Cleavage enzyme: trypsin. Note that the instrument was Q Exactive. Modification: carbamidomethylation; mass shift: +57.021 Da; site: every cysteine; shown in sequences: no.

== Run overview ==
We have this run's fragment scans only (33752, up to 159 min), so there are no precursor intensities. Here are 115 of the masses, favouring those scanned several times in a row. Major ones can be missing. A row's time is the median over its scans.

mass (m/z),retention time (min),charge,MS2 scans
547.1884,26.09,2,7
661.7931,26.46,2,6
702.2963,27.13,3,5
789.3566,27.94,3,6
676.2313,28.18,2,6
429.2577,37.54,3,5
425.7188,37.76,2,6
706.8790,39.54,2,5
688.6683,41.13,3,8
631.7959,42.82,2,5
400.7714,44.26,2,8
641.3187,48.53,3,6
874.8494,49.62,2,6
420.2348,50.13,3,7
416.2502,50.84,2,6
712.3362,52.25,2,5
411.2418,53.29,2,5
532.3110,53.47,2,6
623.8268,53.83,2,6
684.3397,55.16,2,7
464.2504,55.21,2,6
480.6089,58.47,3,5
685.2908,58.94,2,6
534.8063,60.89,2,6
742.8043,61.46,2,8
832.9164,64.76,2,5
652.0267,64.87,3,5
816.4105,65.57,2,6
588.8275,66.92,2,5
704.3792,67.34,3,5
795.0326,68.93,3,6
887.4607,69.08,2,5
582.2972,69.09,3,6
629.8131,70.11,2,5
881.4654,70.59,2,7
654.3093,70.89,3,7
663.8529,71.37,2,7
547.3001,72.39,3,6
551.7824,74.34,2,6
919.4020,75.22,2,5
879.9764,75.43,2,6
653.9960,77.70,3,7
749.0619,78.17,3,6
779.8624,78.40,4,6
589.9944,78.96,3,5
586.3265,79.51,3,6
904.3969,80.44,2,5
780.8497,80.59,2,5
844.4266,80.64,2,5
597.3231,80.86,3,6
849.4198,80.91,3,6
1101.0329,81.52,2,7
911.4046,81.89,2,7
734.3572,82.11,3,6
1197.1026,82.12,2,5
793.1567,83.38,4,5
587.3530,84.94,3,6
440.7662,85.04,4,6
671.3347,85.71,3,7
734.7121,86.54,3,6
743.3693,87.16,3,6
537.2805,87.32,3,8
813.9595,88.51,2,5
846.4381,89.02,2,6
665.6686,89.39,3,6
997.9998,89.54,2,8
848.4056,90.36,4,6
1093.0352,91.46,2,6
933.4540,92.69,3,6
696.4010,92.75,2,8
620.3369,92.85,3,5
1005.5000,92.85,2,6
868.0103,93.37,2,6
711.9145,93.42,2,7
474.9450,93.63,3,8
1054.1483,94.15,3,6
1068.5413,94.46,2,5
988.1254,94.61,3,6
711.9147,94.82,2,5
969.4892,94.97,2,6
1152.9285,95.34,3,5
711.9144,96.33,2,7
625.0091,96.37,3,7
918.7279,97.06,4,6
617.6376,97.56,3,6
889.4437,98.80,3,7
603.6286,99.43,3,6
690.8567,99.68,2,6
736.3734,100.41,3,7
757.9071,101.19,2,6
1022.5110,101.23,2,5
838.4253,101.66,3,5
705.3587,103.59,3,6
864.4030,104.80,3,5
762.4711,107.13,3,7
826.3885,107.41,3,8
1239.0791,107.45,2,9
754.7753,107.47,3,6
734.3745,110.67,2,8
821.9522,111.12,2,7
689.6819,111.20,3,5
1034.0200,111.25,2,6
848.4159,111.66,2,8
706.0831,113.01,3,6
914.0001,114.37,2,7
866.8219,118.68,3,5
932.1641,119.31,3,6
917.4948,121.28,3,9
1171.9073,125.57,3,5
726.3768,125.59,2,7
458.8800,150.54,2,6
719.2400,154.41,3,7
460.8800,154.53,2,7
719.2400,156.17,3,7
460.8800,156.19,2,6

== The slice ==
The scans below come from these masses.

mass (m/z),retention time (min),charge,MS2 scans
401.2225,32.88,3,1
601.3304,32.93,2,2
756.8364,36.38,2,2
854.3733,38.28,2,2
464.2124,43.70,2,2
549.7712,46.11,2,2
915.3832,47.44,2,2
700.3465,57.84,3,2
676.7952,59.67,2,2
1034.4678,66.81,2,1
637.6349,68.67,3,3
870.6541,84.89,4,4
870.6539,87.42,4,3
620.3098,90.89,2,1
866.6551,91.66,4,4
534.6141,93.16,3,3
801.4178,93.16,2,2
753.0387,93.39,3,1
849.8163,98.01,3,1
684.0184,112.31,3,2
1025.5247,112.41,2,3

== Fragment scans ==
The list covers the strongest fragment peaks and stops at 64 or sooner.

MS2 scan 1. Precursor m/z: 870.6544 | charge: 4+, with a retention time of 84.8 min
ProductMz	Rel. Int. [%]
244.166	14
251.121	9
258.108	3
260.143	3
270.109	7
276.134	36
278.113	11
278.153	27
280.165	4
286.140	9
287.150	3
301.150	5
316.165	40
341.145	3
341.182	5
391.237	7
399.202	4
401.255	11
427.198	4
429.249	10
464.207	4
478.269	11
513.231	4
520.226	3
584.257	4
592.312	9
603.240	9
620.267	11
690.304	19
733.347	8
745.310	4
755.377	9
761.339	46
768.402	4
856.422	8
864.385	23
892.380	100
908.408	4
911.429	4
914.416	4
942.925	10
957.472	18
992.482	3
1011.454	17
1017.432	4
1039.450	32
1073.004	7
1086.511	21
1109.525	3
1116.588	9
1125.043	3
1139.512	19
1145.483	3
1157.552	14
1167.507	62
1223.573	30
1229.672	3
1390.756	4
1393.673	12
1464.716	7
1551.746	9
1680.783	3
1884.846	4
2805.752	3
Possible identities:
1. FRCPEAMFQPAFLGM[Oxidation]ESAGIHETTYNSIMK, secure
Annotated peaks:
ion	m/z
y2-H2O	260.143
int. FQ	276.134
int. YN	278.113
y2	278.153
b2-NH3	287.150
int. PAF	316.165
y3	391.237
int. PAFL	429.249
b3	464.207
y4	478.269
b8++	520.226
b9++	584.257
y5	592.312
b5	690.304
a6	733.347
y6	755.377
b6	761.339
y7	856.422
a7	864.385
b7	892.380
y16++	914.416
y17++	942.925
y8	957.472
a8	1011.454
b8	1039.450
y19++	1073.004
y9	1086.511
a9	1139.512
b9	1167.507
y10	1223.573
y12	1393.673
y13	1464.716
y14	1551.746
y15	1680.783
y17	1884.846

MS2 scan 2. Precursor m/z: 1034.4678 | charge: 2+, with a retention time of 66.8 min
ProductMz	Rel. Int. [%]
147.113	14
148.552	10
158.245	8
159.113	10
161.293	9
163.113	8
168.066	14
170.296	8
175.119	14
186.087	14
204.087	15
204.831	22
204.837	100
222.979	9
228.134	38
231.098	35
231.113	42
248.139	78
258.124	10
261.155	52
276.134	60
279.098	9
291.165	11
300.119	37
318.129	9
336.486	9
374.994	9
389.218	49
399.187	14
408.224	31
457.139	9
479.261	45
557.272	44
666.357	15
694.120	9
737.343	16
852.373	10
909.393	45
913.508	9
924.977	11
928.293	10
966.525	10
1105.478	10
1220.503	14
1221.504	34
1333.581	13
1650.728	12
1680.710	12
Possible identities:
1. QFLNAQDDNIGDEEAFNK, secure
Annotated peaks:
ion	m/z
y1	147.113
int. NA	186.087
int. LN	228.134
a2	248.139
b2-H2O	258.124
y2	261.155
b2	276.134
b3	389.218
y3	408.224
y4	479.261
b5-NH3	557.272
y6	737.343
y7	852.373
y8	909.393

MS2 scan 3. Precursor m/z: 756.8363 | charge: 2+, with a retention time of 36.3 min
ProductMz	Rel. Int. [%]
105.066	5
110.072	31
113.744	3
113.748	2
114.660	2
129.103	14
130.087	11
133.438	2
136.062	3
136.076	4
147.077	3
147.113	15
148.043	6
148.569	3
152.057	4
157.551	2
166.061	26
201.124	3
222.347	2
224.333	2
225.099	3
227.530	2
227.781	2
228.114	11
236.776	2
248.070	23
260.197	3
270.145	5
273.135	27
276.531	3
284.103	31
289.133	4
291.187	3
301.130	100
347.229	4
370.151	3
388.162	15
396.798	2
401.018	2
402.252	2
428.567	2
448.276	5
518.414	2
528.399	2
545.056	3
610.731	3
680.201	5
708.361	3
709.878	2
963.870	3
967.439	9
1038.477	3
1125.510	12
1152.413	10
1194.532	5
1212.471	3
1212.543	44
Possible identities:
1. YHSSASGDEMTSLK, secure
Annotated peaks:
ion	m/z
immonium H	110.072
y1-H2O	129.103
y1-NH3	130.087
immonium Y	136.076
y1	147.113
int. SL	201.124
int. HS	225.099
y2	260.197
a2	273.135
b2	301.130
y3	347.229
b3-H2O	370.151
b3	388.162
y4	448.276
y6	708.361
y9	967.439
y10	1038.477
y11	1125.510
y12-H2O	1194.532
y12	1212.543

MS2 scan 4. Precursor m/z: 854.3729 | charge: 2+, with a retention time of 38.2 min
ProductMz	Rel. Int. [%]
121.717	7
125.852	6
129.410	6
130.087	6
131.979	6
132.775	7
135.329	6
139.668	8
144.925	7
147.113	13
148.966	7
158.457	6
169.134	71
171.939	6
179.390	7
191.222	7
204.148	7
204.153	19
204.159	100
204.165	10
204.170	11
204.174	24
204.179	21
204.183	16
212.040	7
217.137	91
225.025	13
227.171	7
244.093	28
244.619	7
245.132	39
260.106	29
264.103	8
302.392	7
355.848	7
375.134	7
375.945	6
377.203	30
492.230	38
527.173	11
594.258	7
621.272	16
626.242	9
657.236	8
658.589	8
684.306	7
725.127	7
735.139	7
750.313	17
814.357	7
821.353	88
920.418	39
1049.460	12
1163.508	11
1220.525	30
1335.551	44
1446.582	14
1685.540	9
Possible identities:
1. IMQDGNEVAEEDTEK, secure
Annotated peaks:
ion	m/z
y1-NH3	130.087
y1	147.113
a2	217.137
int. QD	244.093
b2	245.132
int. MQ	260.106
int. MQD	375.134
y3	377.203
y4	492.230
y5	621.272
y6	750.313
y7	821.353
y8	920.418
y9	1049.460
y10	1163.508
y11	1220.525
y12	1335.551
y13-NH3	1446.582

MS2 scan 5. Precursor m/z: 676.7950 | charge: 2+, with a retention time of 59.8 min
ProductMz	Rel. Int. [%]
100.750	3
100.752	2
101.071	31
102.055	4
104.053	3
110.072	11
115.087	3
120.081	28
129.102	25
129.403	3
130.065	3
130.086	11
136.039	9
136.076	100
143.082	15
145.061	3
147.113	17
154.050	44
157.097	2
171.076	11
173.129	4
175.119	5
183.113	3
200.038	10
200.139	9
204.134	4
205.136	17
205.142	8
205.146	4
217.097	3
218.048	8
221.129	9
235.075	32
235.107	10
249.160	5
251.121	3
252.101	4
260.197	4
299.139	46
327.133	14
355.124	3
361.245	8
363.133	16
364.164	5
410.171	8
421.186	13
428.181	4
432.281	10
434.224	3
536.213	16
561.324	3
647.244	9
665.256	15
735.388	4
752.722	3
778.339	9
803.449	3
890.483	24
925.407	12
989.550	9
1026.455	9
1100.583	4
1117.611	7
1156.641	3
Possible identities:
1. YYTFIEN[Deamidated]GCGK, secure
Annotated peaks:
ion	m/z
immonium E	102.055
immonium F	120.081
y1-H2O	129.102
y1-NH3	130.086
immonium Y	136.076
y1	147.113
y2	204.134
a2	299.139
b2	327.133
y3	364.164
b3-H2O	410.171
y4	421.186
b3	428.181
y5	536.213
y6-H2O	647.244
y6	665.256
y7	778.339
y8	925.407
y9	1026.455

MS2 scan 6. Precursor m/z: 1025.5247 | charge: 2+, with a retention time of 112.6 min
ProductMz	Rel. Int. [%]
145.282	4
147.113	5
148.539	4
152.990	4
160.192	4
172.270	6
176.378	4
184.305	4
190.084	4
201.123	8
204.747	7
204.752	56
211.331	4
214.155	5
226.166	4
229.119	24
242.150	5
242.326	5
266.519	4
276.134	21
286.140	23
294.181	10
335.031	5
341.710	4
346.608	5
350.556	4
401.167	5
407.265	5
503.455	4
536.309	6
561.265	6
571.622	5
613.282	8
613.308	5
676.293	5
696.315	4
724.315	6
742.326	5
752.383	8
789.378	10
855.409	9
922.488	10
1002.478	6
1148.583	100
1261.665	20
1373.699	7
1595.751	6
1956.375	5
Possible identities:
1. IDIGDFQLPEGLTDELFK, secure
Annotated peaks:
ion	m/z
y1	147.113
a2	201.123
int. QL-CO	214.155
b2	229.119
int. QL	242.150
int. FQ	276.134
int. DIG	286.140
y2	294.181
int. DIGD	401.167
y3	407.265
y4	536.309
int. PEGLTD	613.282
y6	752.383
b7	789.378
y8	922.488
y10	1148.583
y11	1261.665

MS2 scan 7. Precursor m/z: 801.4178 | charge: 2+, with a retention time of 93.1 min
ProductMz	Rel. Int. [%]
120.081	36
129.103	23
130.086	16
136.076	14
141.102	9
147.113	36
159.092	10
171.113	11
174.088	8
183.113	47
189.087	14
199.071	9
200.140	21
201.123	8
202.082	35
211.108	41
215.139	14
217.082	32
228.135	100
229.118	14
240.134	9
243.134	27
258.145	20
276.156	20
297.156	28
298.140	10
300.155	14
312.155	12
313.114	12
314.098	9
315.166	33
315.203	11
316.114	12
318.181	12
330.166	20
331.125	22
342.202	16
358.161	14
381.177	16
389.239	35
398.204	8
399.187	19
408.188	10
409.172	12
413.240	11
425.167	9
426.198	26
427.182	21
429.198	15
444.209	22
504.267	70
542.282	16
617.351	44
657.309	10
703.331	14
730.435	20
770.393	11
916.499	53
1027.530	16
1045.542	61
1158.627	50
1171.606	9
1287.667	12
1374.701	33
Possible identities:
1. LNSELEDALIDLEK, secure
Annotated peaks:
ion	m/z
y1-H2O	129.103
y1-NH3	130.086
y1	147.113
int. NS-CO	174.088
int. SE-CO	189.087
int. SE-H2O	199.071
a2	200.140
int. ID-CO	201.123
int. NS	202.082
b2-NH3	211.108
int. EL-CO	215.139
int. SE	217.082
b2	228.135
int. ID	229.118
int. EL	243.134
y2-H2O	258.145
y2	276.156
b3-H2O	297.156
b3-NH3	298.140
int. DAL	300.155
int. SEL-H2O	312.155
int. NSE-H2O	313.114
b3	315.166
int. EDA	316.114
int. SEL	330.166
int. NSE	331.125
int. LID	342.202
int. LED	358.161
y3	389.239
int. DALI	413.240
b4-H2O	426.198
b4-NH3	427.182
int. LEDA	429.198
b4	444.209
y4	504.267
y5	617.351
y6	730.435
y8	916.499
y9-H2O	1027.530
y9	1045.542
y10	1158.627
y11	1287.667
y12	1374.701

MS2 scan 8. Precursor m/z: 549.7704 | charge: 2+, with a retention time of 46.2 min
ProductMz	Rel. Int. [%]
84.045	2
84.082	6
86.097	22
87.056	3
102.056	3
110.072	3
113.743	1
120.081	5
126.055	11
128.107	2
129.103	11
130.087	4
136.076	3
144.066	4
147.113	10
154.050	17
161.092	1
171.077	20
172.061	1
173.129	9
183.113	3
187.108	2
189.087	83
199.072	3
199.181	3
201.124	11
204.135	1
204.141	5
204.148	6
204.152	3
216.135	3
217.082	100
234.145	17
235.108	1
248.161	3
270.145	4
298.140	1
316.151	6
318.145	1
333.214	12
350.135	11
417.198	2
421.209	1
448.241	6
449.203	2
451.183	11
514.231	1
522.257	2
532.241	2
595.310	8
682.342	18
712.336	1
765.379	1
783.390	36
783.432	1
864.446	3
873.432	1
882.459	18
Possible identities:
1. SEVTSFDVSK, secure
Annotated peaks:
ion	m/z
immonium E-H2O	84.045
immonium K-NH3	84.082
immonium E	102.056
immonium F	120.081
y1-H2O	129.103
y1-NH3	130.087
y1	147.113
int. VT-CO	173.129
int. VT-H2O	183.113
int. VS	187.108
a2	189.087
b2-H2O	199.072
int. VT	201.124
y2-H2O	216.135
b2	217.082
y2	234.145
int. SF	235.108
b3-H2O	298.140
b3	316.151
y3	333.214
int. SFD	350.135
b4	417.198
y4	448.241
int. SFDV	449.203
int. TSFD	451.183
y5	595.310
y6	682.342
y7-H2O	765.379
y7	783.390
y8-H2O	864.446
y8	882.459

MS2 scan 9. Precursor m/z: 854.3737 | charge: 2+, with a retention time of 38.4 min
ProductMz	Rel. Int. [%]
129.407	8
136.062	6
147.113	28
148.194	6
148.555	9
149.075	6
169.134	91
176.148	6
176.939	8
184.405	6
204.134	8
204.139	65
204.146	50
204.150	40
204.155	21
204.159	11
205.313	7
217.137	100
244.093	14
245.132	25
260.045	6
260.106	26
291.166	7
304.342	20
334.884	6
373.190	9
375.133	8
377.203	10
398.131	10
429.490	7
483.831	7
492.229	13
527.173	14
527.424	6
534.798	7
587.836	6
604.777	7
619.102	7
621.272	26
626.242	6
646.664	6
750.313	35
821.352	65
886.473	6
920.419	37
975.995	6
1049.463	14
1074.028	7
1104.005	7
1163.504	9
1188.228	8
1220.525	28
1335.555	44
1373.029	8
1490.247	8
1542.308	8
Same precursor as scan 4 and at about the same time. Recurring here: that scan's y5, y6, y7, y8, y9, y10, y11 and y12.
Possible identities:
1. IMQDGNEVAEEDTEK, secure
Annotated peaks:
ion	m/z
y1	147.113
a2	217.137
int. QD	244.093
b2	245.132
int. MQ	260.106
b3	373.190
int. MQD	375.133
y3	377.203
y4	492.229
y5	621.272
y6	750.313
y7	821.352
y8	920.419
y9	1049.463
y10	1163.504
y11	1220.525
y12	1335.555

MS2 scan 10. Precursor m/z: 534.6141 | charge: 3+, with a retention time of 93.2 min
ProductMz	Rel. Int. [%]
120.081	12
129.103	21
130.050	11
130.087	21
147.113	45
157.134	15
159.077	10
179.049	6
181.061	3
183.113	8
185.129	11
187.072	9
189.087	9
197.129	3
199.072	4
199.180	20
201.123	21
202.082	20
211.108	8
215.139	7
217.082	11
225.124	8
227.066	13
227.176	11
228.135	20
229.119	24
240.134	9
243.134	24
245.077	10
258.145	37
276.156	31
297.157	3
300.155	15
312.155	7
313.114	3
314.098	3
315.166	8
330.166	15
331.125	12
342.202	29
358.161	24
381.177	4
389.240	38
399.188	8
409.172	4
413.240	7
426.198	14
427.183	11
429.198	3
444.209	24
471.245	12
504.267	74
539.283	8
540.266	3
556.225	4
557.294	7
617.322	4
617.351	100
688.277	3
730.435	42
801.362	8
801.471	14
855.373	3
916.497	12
The same neutral mass as scan 7, at another charge and at about the same time. The peaks in common include that scan's b4, y1, y2, y3, y4, y5, y6 and y8.
Possible identities:
1. LNSELEDALIDLEK, secure
Annotated peaks:
ion	m/z
y1-H2O	129.103
y1-NH3	130.087
y1	147.113
int. AL-CO	157.134
int. DA-CO	159.077
int. AL	185.129
int. DA	187.072
int. SE-CO	189.087
int. SE-H2O	199.072
int. LI-CO	199.180
int. ID-CO	201.123
int. NS	202.082
b2-NH3	211.108
int. EL-CO	215.139
int. SE	217.082
int. EL-H2O	225.124
int. ED-H2O	227.066
int. LI	227.176
b2	228.135
int. ID	229.119
int. EL	243.134
int. ED	245.077
y2-H2O	258.145
y2	276.156
b3-H2O	297.157
int. DAL	300.155
int. SEL-H2O	312.155
int. NSE-H2O	313.114
b3	315.166
int. SEL	330.166
int. NSE	331.125
int. LID	342.202
int. LED	358.161
y3	389.240
int. DALI	413.240
b4-H2O	426.198
b4-NH3	427.183
int. LEDA	429.198
b4	444.209
int. IDLE	471.245
y4	504.267
b5-H2O	539.283
b5-NH3	540.266
b5	557.294
y5	617.351
y6	730.435
b7	801.362
y7	801.471
b8-NH3	855.373
y8	916.497

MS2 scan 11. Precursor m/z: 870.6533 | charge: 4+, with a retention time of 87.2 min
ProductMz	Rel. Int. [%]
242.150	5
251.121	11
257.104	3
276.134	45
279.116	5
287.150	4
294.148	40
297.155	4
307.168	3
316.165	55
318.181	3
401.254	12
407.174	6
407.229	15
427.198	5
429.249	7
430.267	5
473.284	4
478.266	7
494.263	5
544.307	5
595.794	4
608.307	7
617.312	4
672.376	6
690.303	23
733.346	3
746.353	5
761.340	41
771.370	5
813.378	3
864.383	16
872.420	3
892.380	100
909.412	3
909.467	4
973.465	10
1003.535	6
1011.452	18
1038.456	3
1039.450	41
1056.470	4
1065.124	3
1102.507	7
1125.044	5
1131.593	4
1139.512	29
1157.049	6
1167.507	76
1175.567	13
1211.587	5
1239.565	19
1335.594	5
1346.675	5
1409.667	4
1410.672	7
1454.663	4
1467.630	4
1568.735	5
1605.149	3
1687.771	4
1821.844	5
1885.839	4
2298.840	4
Same precursor as scan 1, but 2 min later. A modification may sit on another residue here, which would move the fragments between the two sites. Shared peaks include scan 1's b5, b6, b7, b8 and b9.
Possible identities:
1. FRCPEAMFQPAFLGMESAGIHETTYNSIM[Oxidation]K, secure
Annotated peaks:
ion	m/z
int. AGI	242.150
int. MF-CO	251.121
int. FQ	276.134
int. MF	279.116
b2-NH3	287.150
y2	294.148
int. QPA	297.155
int. PAF	316.165
int. FLG	318.181
int. MFQ	407.174
y3	407.229
int. PAFL	429.249
y4-CH4SO	430.267
y4	494.263
y5-CH4SO	544.307
y5	608.307
int. PAFLGM	617.312
b5	690.303
a6	733.346
b6	761.340
y6	771.370
a7	864.383
y7	872.420
b7	892.380
y8-CH4SO	909.467
y8	973.465
a8	1011.452
b8	1039.450
y9	1102.507
y21-CH4SO++	1125.044
a9	1139.512
y21++	1157.049
b9	1167.507
y10-CH4SO	1175.567
y10	1239.565
b11	1335.594
y12	1409.667
y12 M+1	1410.672

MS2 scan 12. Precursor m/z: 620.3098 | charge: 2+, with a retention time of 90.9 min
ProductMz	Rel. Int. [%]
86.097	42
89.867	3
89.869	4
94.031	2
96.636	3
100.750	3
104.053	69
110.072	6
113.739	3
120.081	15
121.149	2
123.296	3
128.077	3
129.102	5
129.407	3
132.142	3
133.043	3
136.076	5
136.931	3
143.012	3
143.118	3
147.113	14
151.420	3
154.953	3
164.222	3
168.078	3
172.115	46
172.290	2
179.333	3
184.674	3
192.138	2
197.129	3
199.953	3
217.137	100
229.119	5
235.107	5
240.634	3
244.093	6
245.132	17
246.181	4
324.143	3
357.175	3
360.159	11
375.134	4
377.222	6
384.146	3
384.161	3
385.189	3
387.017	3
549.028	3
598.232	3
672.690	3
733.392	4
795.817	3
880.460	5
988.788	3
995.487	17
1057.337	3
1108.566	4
Possible identities:
1. MLDFLNEMVK, secure
Annotated peaks:
ion	m/z
immonium L/I	86.097
immonium M	104.053
immonium F	120.081
y1-H2O	129.102
y1	147.113
a2	217.137
int. LD	229.119
int. NE	244.093
b2	245.132
y2	246.181
int. LNE	357.175
b3	360.159
int. NEM	375.134
y3	377.222
y6	733.392
y7	880.460
y8	995.487
y9	1108.566

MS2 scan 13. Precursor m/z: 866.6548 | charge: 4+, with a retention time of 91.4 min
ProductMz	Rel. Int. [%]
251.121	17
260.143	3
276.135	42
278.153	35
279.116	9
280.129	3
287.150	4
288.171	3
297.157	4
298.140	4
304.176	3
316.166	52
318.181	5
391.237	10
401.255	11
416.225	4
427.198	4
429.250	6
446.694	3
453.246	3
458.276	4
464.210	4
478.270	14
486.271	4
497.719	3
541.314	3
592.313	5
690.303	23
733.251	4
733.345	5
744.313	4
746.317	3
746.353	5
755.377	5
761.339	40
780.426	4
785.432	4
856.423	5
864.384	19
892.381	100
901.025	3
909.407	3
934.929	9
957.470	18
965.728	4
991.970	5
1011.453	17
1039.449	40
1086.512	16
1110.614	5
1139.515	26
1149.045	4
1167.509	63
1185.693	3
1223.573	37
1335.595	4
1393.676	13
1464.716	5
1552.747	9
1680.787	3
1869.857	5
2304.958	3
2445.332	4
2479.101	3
Relative to scan 11, the neutral mass is about 15.99 Da lighter. Shared peaks include that scan's b5, b6, b7, b8, b9 and b11. Moved by the same mass: that scan's y2 to 278.153, y3 to 391.237, y4 to 478.270, y5 to 592.313, y6 to 755.377.
Possible identities:
1. FRCPEAMFQPAFLGMESAGIHETTYNSIMK, secure
Annotated peaks:
ion	m/z
int. MF-CO	251.121
y2-H2O	260.143
int. FQ	276.135
y2	278.153
int. MF	279.116
int. PEA-H2O	280.129
b2-NH3	287.150
int. QPA	297.157
int. PEA	298.140
b2	304.176
int. PAF	316.166
int. FLG	318.181
y3	391.237
int. PAFL	429.250
b7++	446.694
b3	464.210
y4	478.270
int. PAFLG	486.271
y5	592.313
b5	690.303
a6	733.345
b6-NH3	744.313
y6	755.377
b6	761.339
y7	856.423
a7	864.384
b7	892.381
y17++	934.929
y8	957.470
a8	1011.453
b8	1039.449
y9	1086.512
a9	1139.515
y21++	1149.045
b9	1167.509
y10	1223.573
b11	1335.595
y12	1393.676
y13	1464.716
y15	1680.787

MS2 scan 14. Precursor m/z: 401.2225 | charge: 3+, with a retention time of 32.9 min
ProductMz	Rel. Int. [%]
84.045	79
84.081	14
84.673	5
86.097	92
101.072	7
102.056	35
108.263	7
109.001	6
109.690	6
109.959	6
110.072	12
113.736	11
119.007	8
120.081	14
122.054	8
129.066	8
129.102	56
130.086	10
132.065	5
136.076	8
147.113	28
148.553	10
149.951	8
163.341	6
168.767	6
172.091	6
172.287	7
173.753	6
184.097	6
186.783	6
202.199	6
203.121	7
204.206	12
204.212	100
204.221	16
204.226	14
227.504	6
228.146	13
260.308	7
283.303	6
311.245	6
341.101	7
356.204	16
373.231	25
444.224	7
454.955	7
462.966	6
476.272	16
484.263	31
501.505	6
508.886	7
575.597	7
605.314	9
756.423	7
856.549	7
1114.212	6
Possible identities:
1. RAQQLESEIK, secure
Annotated peaks:
ion	m/z
immonium E-H2O	84.045
immonium K-NH3	84.081
immonium L/I	86.097
immonium Q	101.072
immonium E	102.056
y1-H2O	129.102
y1-NH3	130.086
y1	147.113
b2	228.146
b3	356.204
y4	476.272
b4	484.263
y5	605.314

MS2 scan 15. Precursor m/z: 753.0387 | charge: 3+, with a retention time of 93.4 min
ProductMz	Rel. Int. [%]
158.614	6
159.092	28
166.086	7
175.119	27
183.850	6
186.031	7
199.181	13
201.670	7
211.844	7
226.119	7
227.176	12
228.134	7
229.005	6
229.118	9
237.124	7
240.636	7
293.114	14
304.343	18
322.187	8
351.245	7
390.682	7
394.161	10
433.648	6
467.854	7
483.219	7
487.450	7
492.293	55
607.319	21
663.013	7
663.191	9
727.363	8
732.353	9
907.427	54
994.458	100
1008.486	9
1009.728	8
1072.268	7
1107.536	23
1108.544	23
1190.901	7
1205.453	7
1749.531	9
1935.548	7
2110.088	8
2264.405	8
Possible identities:
1. AATSEALTYEIISGNEDGLFR, probable
Annotated peaks:
ion	m/z
y1	175.119
int. II-CO	199.181
b3-H2O	226.119
int. II	227.176
int. YE	293.114
y2	322.187
int. TYE	394.161
y4	492.293
y5	607.319
b8-H2O	727.363
y8	907.427
y9	994.458
y10	1107.536
y10 M+1	1108.544

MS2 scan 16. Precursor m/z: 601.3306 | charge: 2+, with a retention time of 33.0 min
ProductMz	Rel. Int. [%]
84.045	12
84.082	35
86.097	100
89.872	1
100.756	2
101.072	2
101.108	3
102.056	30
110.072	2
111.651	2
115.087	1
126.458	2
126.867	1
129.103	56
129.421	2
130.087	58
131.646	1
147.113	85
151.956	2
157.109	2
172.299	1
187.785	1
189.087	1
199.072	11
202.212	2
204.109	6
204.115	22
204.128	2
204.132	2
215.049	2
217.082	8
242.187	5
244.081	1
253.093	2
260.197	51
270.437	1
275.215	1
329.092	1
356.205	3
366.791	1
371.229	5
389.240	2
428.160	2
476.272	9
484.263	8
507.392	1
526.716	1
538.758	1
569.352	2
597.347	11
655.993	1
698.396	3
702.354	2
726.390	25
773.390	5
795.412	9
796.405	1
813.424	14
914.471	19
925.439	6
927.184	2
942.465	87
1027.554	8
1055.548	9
The same neutral mass as scan 14, at another charge and at about the same time. The peaks in common include scan 14's b3, b4, y1 and y4.
Possible identities:
1. RAQQLESEIK, secure
Annotated peaks:
ion	m/z
immonium E-H2O	84.045
immonium K-NH3	84.082
immonium L/I	86.097
immonium Q	101.072
immonium K	101.108
immonium E	102.056
y1-H2O	129.103
y1-NH3	130.087
y1	147.113
int. ES-CO	189.087
int. ES-H2O	199.072
int. ES	217.082
y2-H2O	242.187
y2	260.197
b3	356.205
y3-H2O	371.229
y3	389.240
y4	476.272
b4	484.263
a5	569.352
b5	597.347
a6	698.396
b6	726.390
b7-H2O	795.412
b7	813.424
a8	914.471
b8-NH3	925.439
b8	942.465
a9	1027.554
b9	1055.548

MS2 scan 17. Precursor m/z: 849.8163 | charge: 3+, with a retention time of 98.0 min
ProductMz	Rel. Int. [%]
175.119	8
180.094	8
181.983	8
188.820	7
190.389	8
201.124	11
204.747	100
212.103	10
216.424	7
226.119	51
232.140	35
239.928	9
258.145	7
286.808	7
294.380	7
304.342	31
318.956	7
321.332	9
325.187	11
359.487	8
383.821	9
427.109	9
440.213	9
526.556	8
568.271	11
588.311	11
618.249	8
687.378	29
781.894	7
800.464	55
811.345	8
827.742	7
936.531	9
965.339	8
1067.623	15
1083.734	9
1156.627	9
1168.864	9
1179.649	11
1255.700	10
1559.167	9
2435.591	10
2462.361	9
Possible identities:
1. VLVTHGISFLPQVDQIIVLQDGR, probable
Annotated peaks:
ion	m/z
y1	175.119
y2	232.140
int. GIS	258.145
int. PQV	325.187
int. PQVD	440.213
int. PQVDQ	568.271
y5	588.311
y6	687.378
y7	800.464
b9-H2O	936.531
b10	1067.623
y10	1156.627
y11	1255.700

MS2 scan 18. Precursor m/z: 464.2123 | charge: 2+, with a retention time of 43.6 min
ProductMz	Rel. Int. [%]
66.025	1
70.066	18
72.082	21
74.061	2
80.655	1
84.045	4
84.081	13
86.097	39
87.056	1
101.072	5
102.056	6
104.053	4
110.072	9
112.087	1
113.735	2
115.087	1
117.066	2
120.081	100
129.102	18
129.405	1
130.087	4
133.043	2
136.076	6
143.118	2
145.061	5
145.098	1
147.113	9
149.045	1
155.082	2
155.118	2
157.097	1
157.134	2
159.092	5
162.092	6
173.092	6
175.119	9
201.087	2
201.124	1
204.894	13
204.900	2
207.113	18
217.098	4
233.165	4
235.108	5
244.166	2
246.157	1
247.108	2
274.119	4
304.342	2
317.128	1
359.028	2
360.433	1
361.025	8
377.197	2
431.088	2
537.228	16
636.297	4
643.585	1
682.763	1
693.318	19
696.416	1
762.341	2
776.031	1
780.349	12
Possible identities:
1. FSGVCMAR, secure
Annotated peaks:
ion	m/z
immonium V	72.082
immonium M	104.053
immonium R-NH3	112.087
int. SG-CO	117.066
immonium F	120.081
int. GV-CO	129.102
immonium C(cam)	133.043
int. SG	145.061
int. GV	157.097
y1	175.119
a2	207.113
b2-H2O	217.098
b2	235.108
y2	246.157
b3-H2O	274.119
int. GVC	317.128
y3	377.197
y4	537.228
y5	636.297
y6	693.318
y7-H2O	762.341
y7	780.349

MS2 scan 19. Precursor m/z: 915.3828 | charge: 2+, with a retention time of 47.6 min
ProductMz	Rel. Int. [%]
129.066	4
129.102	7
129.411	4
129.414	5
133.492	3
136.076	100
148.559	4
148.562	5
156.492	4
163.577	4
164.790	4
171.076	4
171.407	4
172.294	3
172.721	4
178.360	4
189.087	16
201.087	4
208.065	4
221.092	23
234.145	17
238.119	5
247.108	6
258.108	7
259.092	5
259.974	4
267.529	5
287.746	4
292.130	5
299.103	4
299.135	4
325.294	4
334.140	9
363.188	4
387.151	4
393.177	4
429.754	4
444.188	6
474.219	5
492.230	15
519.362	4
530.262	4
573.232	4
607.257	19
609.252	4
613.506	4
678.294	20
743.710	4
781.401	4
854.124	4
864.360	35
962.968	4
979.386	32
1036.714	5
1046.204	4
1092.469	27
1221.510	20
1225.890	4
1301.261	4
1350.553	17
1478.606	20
Possible identities:
1. STYGAEELDGEADEESK, secure
Annotated peaks:
ion	m/z
int. GA	129.066
y1-H2O	129.102
immonium Y	136.076
b2-H2O	171.076
b2	189.087
int. AE	201.087
int. YG	221.092
y2	234.145
int. GAE	258.108
int. EE	259.092
int. YGA	292.130
b3-H2O	334.140
y3	363.188
int. GAEE	387.151
int. TYGA	393.177
y4-H2O	474.219
y4	492.230
y5	607.257
b6	609.252
y6	678.294
y8	864.360
y9	979.386
y10	1092.469
y11	1221.510
y12	1350.553
y14	1478.606

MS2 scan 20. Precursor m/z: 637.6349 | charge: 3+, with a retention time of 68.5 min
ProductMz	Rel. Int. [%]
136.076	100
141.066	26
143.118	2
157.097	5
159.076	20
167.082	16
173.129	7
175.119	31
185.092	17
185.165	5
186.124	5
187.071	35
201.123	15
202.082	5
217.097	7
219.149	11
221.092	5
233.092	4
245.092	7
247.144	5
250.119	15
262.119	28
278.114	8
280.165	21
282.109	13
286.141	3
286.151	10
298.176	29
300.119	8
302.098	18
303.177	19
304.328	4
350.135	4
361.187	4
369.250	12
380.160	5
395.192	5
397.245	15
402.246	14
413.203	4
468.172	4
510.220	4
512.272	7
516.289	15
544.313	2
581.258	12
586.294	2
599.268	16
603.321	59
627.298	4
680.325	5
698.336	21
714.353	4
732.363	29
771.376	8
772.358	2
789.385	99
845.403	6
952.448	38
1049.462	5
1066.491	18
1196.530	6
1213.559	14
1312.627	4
Possible identities:
1. ADDPSLVFNYGESNVQR, secure
Annotated peaks:
ion	m/z
immonium Y	136.076
int. PS-CO	157.097
a2	159.076
int. PS-H2O	167.082
int. SL-CO	173.129
y1	175.119
int. PS	185.092
b2	187.071
int. SL	201.123
int. SN	202.082
int. VF-CO	219.149
int. YG	221.092
int. VF	247.144
int. NY-CO	250.119
int. FN	262.119
int. NY	278.114
int. PSL-H2O	280.165
int. DPS-H2O	282.109
y2-NH3	286.151
int. PSL	298.176
int. DPS	300.119
b3	302.098
y2	303.177
int. YGE	350.135
int. VFN	361.187
y7++	395.192
int. PSLV	397.245
y3	402.246
int. DPSL	413.203
b5-H2O	468.172
y4	516.289
int. PSLVF	544.313
b6-H2O	581.258
y5-NH3	586.294
b6	599.268
y5	603.321
b7-H2O	680.325
b7	698.336
y6-H2O	714.353
y6	732.363
y7-H2O	771.376
y7-NH3	772.358
y7	789.385
b8	845.403
y8	952.448
y9-NH3	1049.462
y9	1066.491
y10-NH3	1196.530
y10	1213.559
y11	1312.627

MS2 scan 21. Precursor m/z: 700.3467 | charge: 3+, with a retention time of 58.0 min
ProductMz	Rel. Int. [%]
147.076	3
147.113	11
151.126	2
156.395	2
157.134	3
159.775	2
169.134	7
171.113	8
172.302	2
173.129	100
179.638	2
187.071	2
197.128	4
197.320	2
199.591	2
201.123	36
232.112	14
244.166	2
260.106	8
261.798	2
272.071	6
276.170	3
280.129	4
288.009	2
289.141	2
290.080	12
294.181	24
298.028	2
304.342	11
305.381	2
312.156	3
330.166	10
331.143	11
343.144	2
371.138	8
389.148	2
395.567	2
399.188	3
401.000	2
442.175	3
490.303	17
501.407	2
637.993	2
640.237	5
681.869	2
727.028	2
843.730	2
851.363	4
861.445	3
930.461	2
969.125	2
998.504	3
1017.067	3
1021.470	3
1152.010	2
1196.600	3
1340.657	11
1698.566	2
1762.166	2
Possible identities:
1. SLECVAVSGPTHDQQPVFK, secure
Annotated peaks:
ion	m/z
y1	147.113
int. VA	171.113
a2	173.129
y3++	197.128
b2	201.123
int. CV-CO	232.112
int. CV	260.106
int. EC-H2O	272.071
y2-H2O	276.170
int. EC	290.080
y2	294.181
b3-H2O	312.156
b3	330.166
int. CVA	331.143
int. ECV-H2O	371.138
int. ECV	389.148
y4	490.303
y7	861.445
y8	998.504
y10	1196.600
y12	1340.657

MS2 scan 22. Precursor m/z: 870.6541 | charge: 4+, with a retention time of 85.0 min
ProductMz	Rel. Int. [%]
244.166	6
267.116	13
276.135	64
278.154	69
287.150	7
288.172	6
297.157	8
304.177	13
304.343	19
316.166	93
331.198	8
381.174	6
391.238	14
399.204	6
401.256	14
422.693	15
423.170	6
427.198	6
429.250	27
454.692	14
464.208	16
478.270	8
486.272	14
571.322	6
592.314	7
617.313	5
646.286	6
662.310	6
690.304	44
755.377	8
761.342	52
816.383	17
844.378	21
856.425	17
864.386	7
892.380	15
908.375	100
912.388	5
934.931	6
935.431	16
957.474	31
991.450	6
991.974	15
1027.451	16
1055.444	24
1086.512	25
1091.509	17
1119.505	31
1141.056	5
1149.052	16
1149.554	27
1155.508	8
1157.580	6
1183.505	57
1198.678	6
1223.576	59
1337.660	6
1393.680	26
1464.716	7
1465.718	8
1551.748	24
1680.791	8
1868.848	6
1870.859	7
The same precursor as scan 1 and at about the same time. A modification may sit on another residue here, which would move the fragments between the two sites. The peaks in common include that scan's y7, y8, y9, y10, y12, y13, y14 and y15.
Possible identities:
1. FRCPEAM[Oxidation]FQPAFLGMESAGIHETTYNSIMK, secure
Annotated peaks:
ion	m/z
int. FQ	276.135
y2	278.154
b2-NH3	287.150
int. QPA	297.157
b2	304.177
int. PAF	316.166
b6++	381.174
y3	391.238
int. M[Oxidation]FQ	423.170
int. PAFL	429.250
b7++	454.692
b3	464.208
y4	478.270
int. PAFLG	486.272
y5	592.314
int. PAFLGM	617.313
a5	662.310
b5	690.304
y6	755.377
b6	761.342
b7-CH4SO	844.378
y7	856.425
b7	908.375
y17++	934.931
y8	957.474
b8-CH4SO	991.450
a8	1027.451
b8	1055.444
y9	1086.512
b9-CH4SO	1119.505
y21++	1149.052
y21++ M+1	1149.554
a9	1155.508
b9	1183.505
y10	1223.576
y12	1393.680
y13	1464.716
y13 M+1	1465.718
y14	1551.748
y15	1680.791
y17	1868.848

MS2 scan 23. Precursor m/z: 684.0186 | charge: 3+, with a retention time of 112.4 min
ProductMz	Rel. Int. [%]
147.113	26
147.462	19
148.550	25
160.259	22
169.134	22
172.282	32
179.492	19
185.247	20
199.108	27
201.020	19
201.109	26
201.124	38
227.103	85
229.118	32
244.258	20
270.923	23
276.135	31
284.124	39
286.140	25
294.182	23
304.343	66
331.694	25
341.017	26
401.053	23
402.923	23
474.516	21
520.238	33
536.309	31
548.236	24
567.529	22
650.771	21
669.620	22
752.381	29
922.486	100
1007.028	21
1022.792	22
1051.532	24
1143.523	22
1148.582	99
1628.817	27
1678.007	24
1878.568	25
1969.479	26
Same neutral mass as scan 6, in a different charge state and at about the same time. Recurring here: scan 6's b2, y1, y2, y4, y6, y8 and y10.
Possible identities:
1. IDIGDFQLPEGLTDELFK, probable
Annotated peaks:
ion	m/z
y1	147.113
a2	201.124
b2	229.118
int. PEG	284.124
int. DIG	286.140
y2	294.182
y4	536.309
y6	752.381
y8	922.486
y9	1051.532
y10	1148.582

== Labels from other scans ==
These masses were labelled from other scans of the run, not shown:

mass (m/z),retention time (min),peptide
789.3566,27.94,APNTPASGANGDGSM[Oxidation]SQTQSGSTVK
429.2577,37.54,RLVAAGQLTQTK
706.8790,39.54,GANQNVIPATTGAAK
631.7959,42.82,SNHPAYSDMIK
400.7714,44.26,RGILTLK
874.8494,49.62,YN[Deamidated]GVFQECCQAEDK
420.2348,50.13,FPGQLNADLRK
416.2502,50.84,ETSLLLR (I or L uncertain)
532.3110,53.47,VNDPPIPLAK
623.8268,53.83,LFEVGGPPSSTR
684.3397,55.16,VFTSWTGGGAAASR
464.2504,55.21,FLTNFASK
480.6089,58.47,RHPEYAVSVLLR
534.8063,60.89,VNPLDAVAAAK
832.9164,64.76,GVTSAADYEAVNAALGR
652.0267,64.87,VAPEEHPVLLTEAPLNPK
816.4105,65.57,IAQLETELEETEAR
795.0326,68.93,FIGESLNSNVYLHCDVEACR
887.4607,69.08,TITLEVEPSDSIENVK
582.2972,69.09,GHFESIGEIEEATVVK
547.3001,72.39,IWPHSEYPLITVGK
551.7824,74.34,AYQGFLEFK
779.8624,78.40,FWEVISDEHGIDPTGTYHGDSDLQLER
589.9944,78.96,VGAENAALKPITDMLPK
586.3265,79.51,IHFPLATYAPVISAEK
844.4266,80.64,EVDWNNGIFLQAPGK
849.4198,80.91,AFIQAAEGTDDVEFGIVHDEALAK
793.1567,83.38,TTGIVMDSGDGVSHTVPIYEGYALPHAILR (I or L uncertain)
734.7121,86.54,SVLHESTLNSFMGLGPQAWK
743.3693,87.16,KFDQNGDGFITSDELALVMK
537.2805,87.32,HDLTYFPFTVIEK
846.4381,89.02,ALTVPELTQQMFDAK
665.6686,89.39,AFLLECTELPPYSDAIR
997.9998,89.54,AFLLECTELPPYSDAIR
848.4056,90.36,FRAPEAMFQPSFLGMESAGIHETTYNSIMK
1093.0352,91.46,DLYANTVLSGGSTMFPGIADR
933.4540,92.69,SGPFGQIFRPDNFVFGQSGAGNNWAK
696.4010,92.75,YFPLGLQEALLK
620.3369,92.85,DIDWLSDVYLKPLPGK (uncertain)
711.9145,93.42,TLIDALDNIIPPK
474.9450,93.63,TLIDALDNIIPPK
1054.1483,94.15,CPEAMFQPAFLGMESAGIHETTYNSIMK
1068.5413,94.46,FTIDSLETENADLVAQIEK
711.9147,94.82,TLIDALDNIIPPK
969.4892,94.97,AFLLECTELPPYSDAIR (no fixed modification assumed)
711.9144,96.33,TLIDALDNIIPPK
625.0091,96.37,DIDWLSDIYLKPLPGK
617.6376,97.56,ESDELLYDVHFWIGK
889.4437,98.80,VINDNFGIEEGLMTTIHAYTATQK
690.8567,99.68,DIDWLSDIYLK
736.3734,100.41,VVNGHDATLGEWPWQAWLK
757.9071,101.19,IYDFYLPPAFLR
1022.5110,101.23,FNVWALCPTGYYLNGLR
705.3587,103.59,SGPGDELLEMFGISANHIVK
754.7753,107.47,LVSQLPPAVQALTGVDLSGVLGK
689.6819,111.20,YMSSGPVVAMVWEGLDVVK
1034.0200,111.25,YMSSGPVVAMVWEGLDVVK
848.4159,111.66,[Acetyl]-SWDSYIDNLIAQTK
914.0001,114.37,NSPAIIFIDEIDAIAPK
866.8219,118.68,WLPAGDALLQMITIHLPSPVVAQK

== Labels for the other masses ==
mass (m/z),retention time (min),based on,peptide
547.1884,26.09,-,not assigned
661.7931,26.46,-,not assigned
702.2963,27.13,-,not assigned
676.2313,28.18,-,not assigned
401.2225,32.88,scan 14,RAQQLESEIK
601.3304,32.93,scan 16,RAQQLESEIK
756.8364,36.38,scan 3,YHSSASGDEMTSLK
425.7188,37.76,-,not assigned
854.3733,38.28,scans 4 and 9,IMQDGNEVAEEDTEK
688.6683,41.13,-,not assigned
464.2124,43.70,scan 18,FSGVCMAR
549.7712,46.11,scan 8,SEVTSFDVSK
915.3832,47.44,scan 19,STYGAEELDGEADEESK
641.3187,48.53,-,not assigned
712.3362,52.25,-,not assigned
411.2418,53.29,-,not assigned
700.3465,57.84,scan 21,SLECVAVSGPTHDQQPVFK
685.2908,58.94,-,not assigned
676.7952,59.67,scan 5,YYTFIEN[Deamidated]GCGK
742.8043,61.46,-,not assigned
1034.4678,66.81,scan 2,QFLNAQDDNIGDEEAFNK
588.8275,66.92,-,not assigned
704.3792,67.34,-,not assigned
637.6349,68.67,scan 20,ADDPSLVFNYGESNVQR
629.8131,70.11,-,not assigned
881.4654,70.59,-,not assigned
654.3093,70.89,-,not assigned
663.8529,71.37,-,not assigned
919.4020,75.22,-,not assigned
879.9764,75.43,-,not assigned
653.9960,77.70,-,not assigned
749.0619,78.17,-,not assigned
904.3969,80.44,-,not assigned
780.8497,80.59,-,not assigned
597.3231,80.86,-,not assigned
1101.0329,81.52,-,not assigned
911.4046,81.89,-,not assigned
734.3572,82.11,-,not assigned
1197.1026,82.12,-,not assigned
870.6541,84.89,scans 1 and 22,FRCPEAM[Oxidation]FQPAFLGMESAGIHETTYNSIMK
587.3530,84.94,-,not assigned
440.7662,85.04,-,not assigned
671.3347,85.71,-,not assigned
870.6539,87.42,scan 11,FRCPEAMFQPAFLGMESAGIHETTYNSIM[Oxidation]K
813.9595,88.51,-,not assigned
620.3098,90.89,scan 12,MLDFLNEMVK
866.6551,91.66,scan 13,FRCPEAMFQPAFLGMESAGIHETTYNSIMK
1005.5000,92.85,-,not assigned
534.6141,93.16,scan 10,LNSELEDALIDLEK
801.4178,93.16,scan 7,LNSELEDALIDLEK
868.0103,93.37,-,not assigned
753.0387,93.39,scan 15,AATSEALTYEIISGNEDGLFR
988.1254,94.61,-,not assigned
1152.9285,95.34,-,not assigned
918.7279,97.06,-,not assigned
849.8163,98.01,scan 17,VLVTHGISFLPQVDQIIVLQDGR
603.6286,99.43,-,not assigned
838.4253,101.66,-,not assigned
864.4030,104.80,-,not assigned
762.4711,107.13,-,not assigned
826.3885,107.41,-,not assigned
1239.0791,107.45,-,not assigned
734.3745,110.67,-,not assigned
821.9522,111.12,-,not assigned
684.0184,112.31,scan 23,IDIGDFQLPEGLTDELFK
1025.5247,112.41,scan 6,IDIGDFQLPEGLTDELFK
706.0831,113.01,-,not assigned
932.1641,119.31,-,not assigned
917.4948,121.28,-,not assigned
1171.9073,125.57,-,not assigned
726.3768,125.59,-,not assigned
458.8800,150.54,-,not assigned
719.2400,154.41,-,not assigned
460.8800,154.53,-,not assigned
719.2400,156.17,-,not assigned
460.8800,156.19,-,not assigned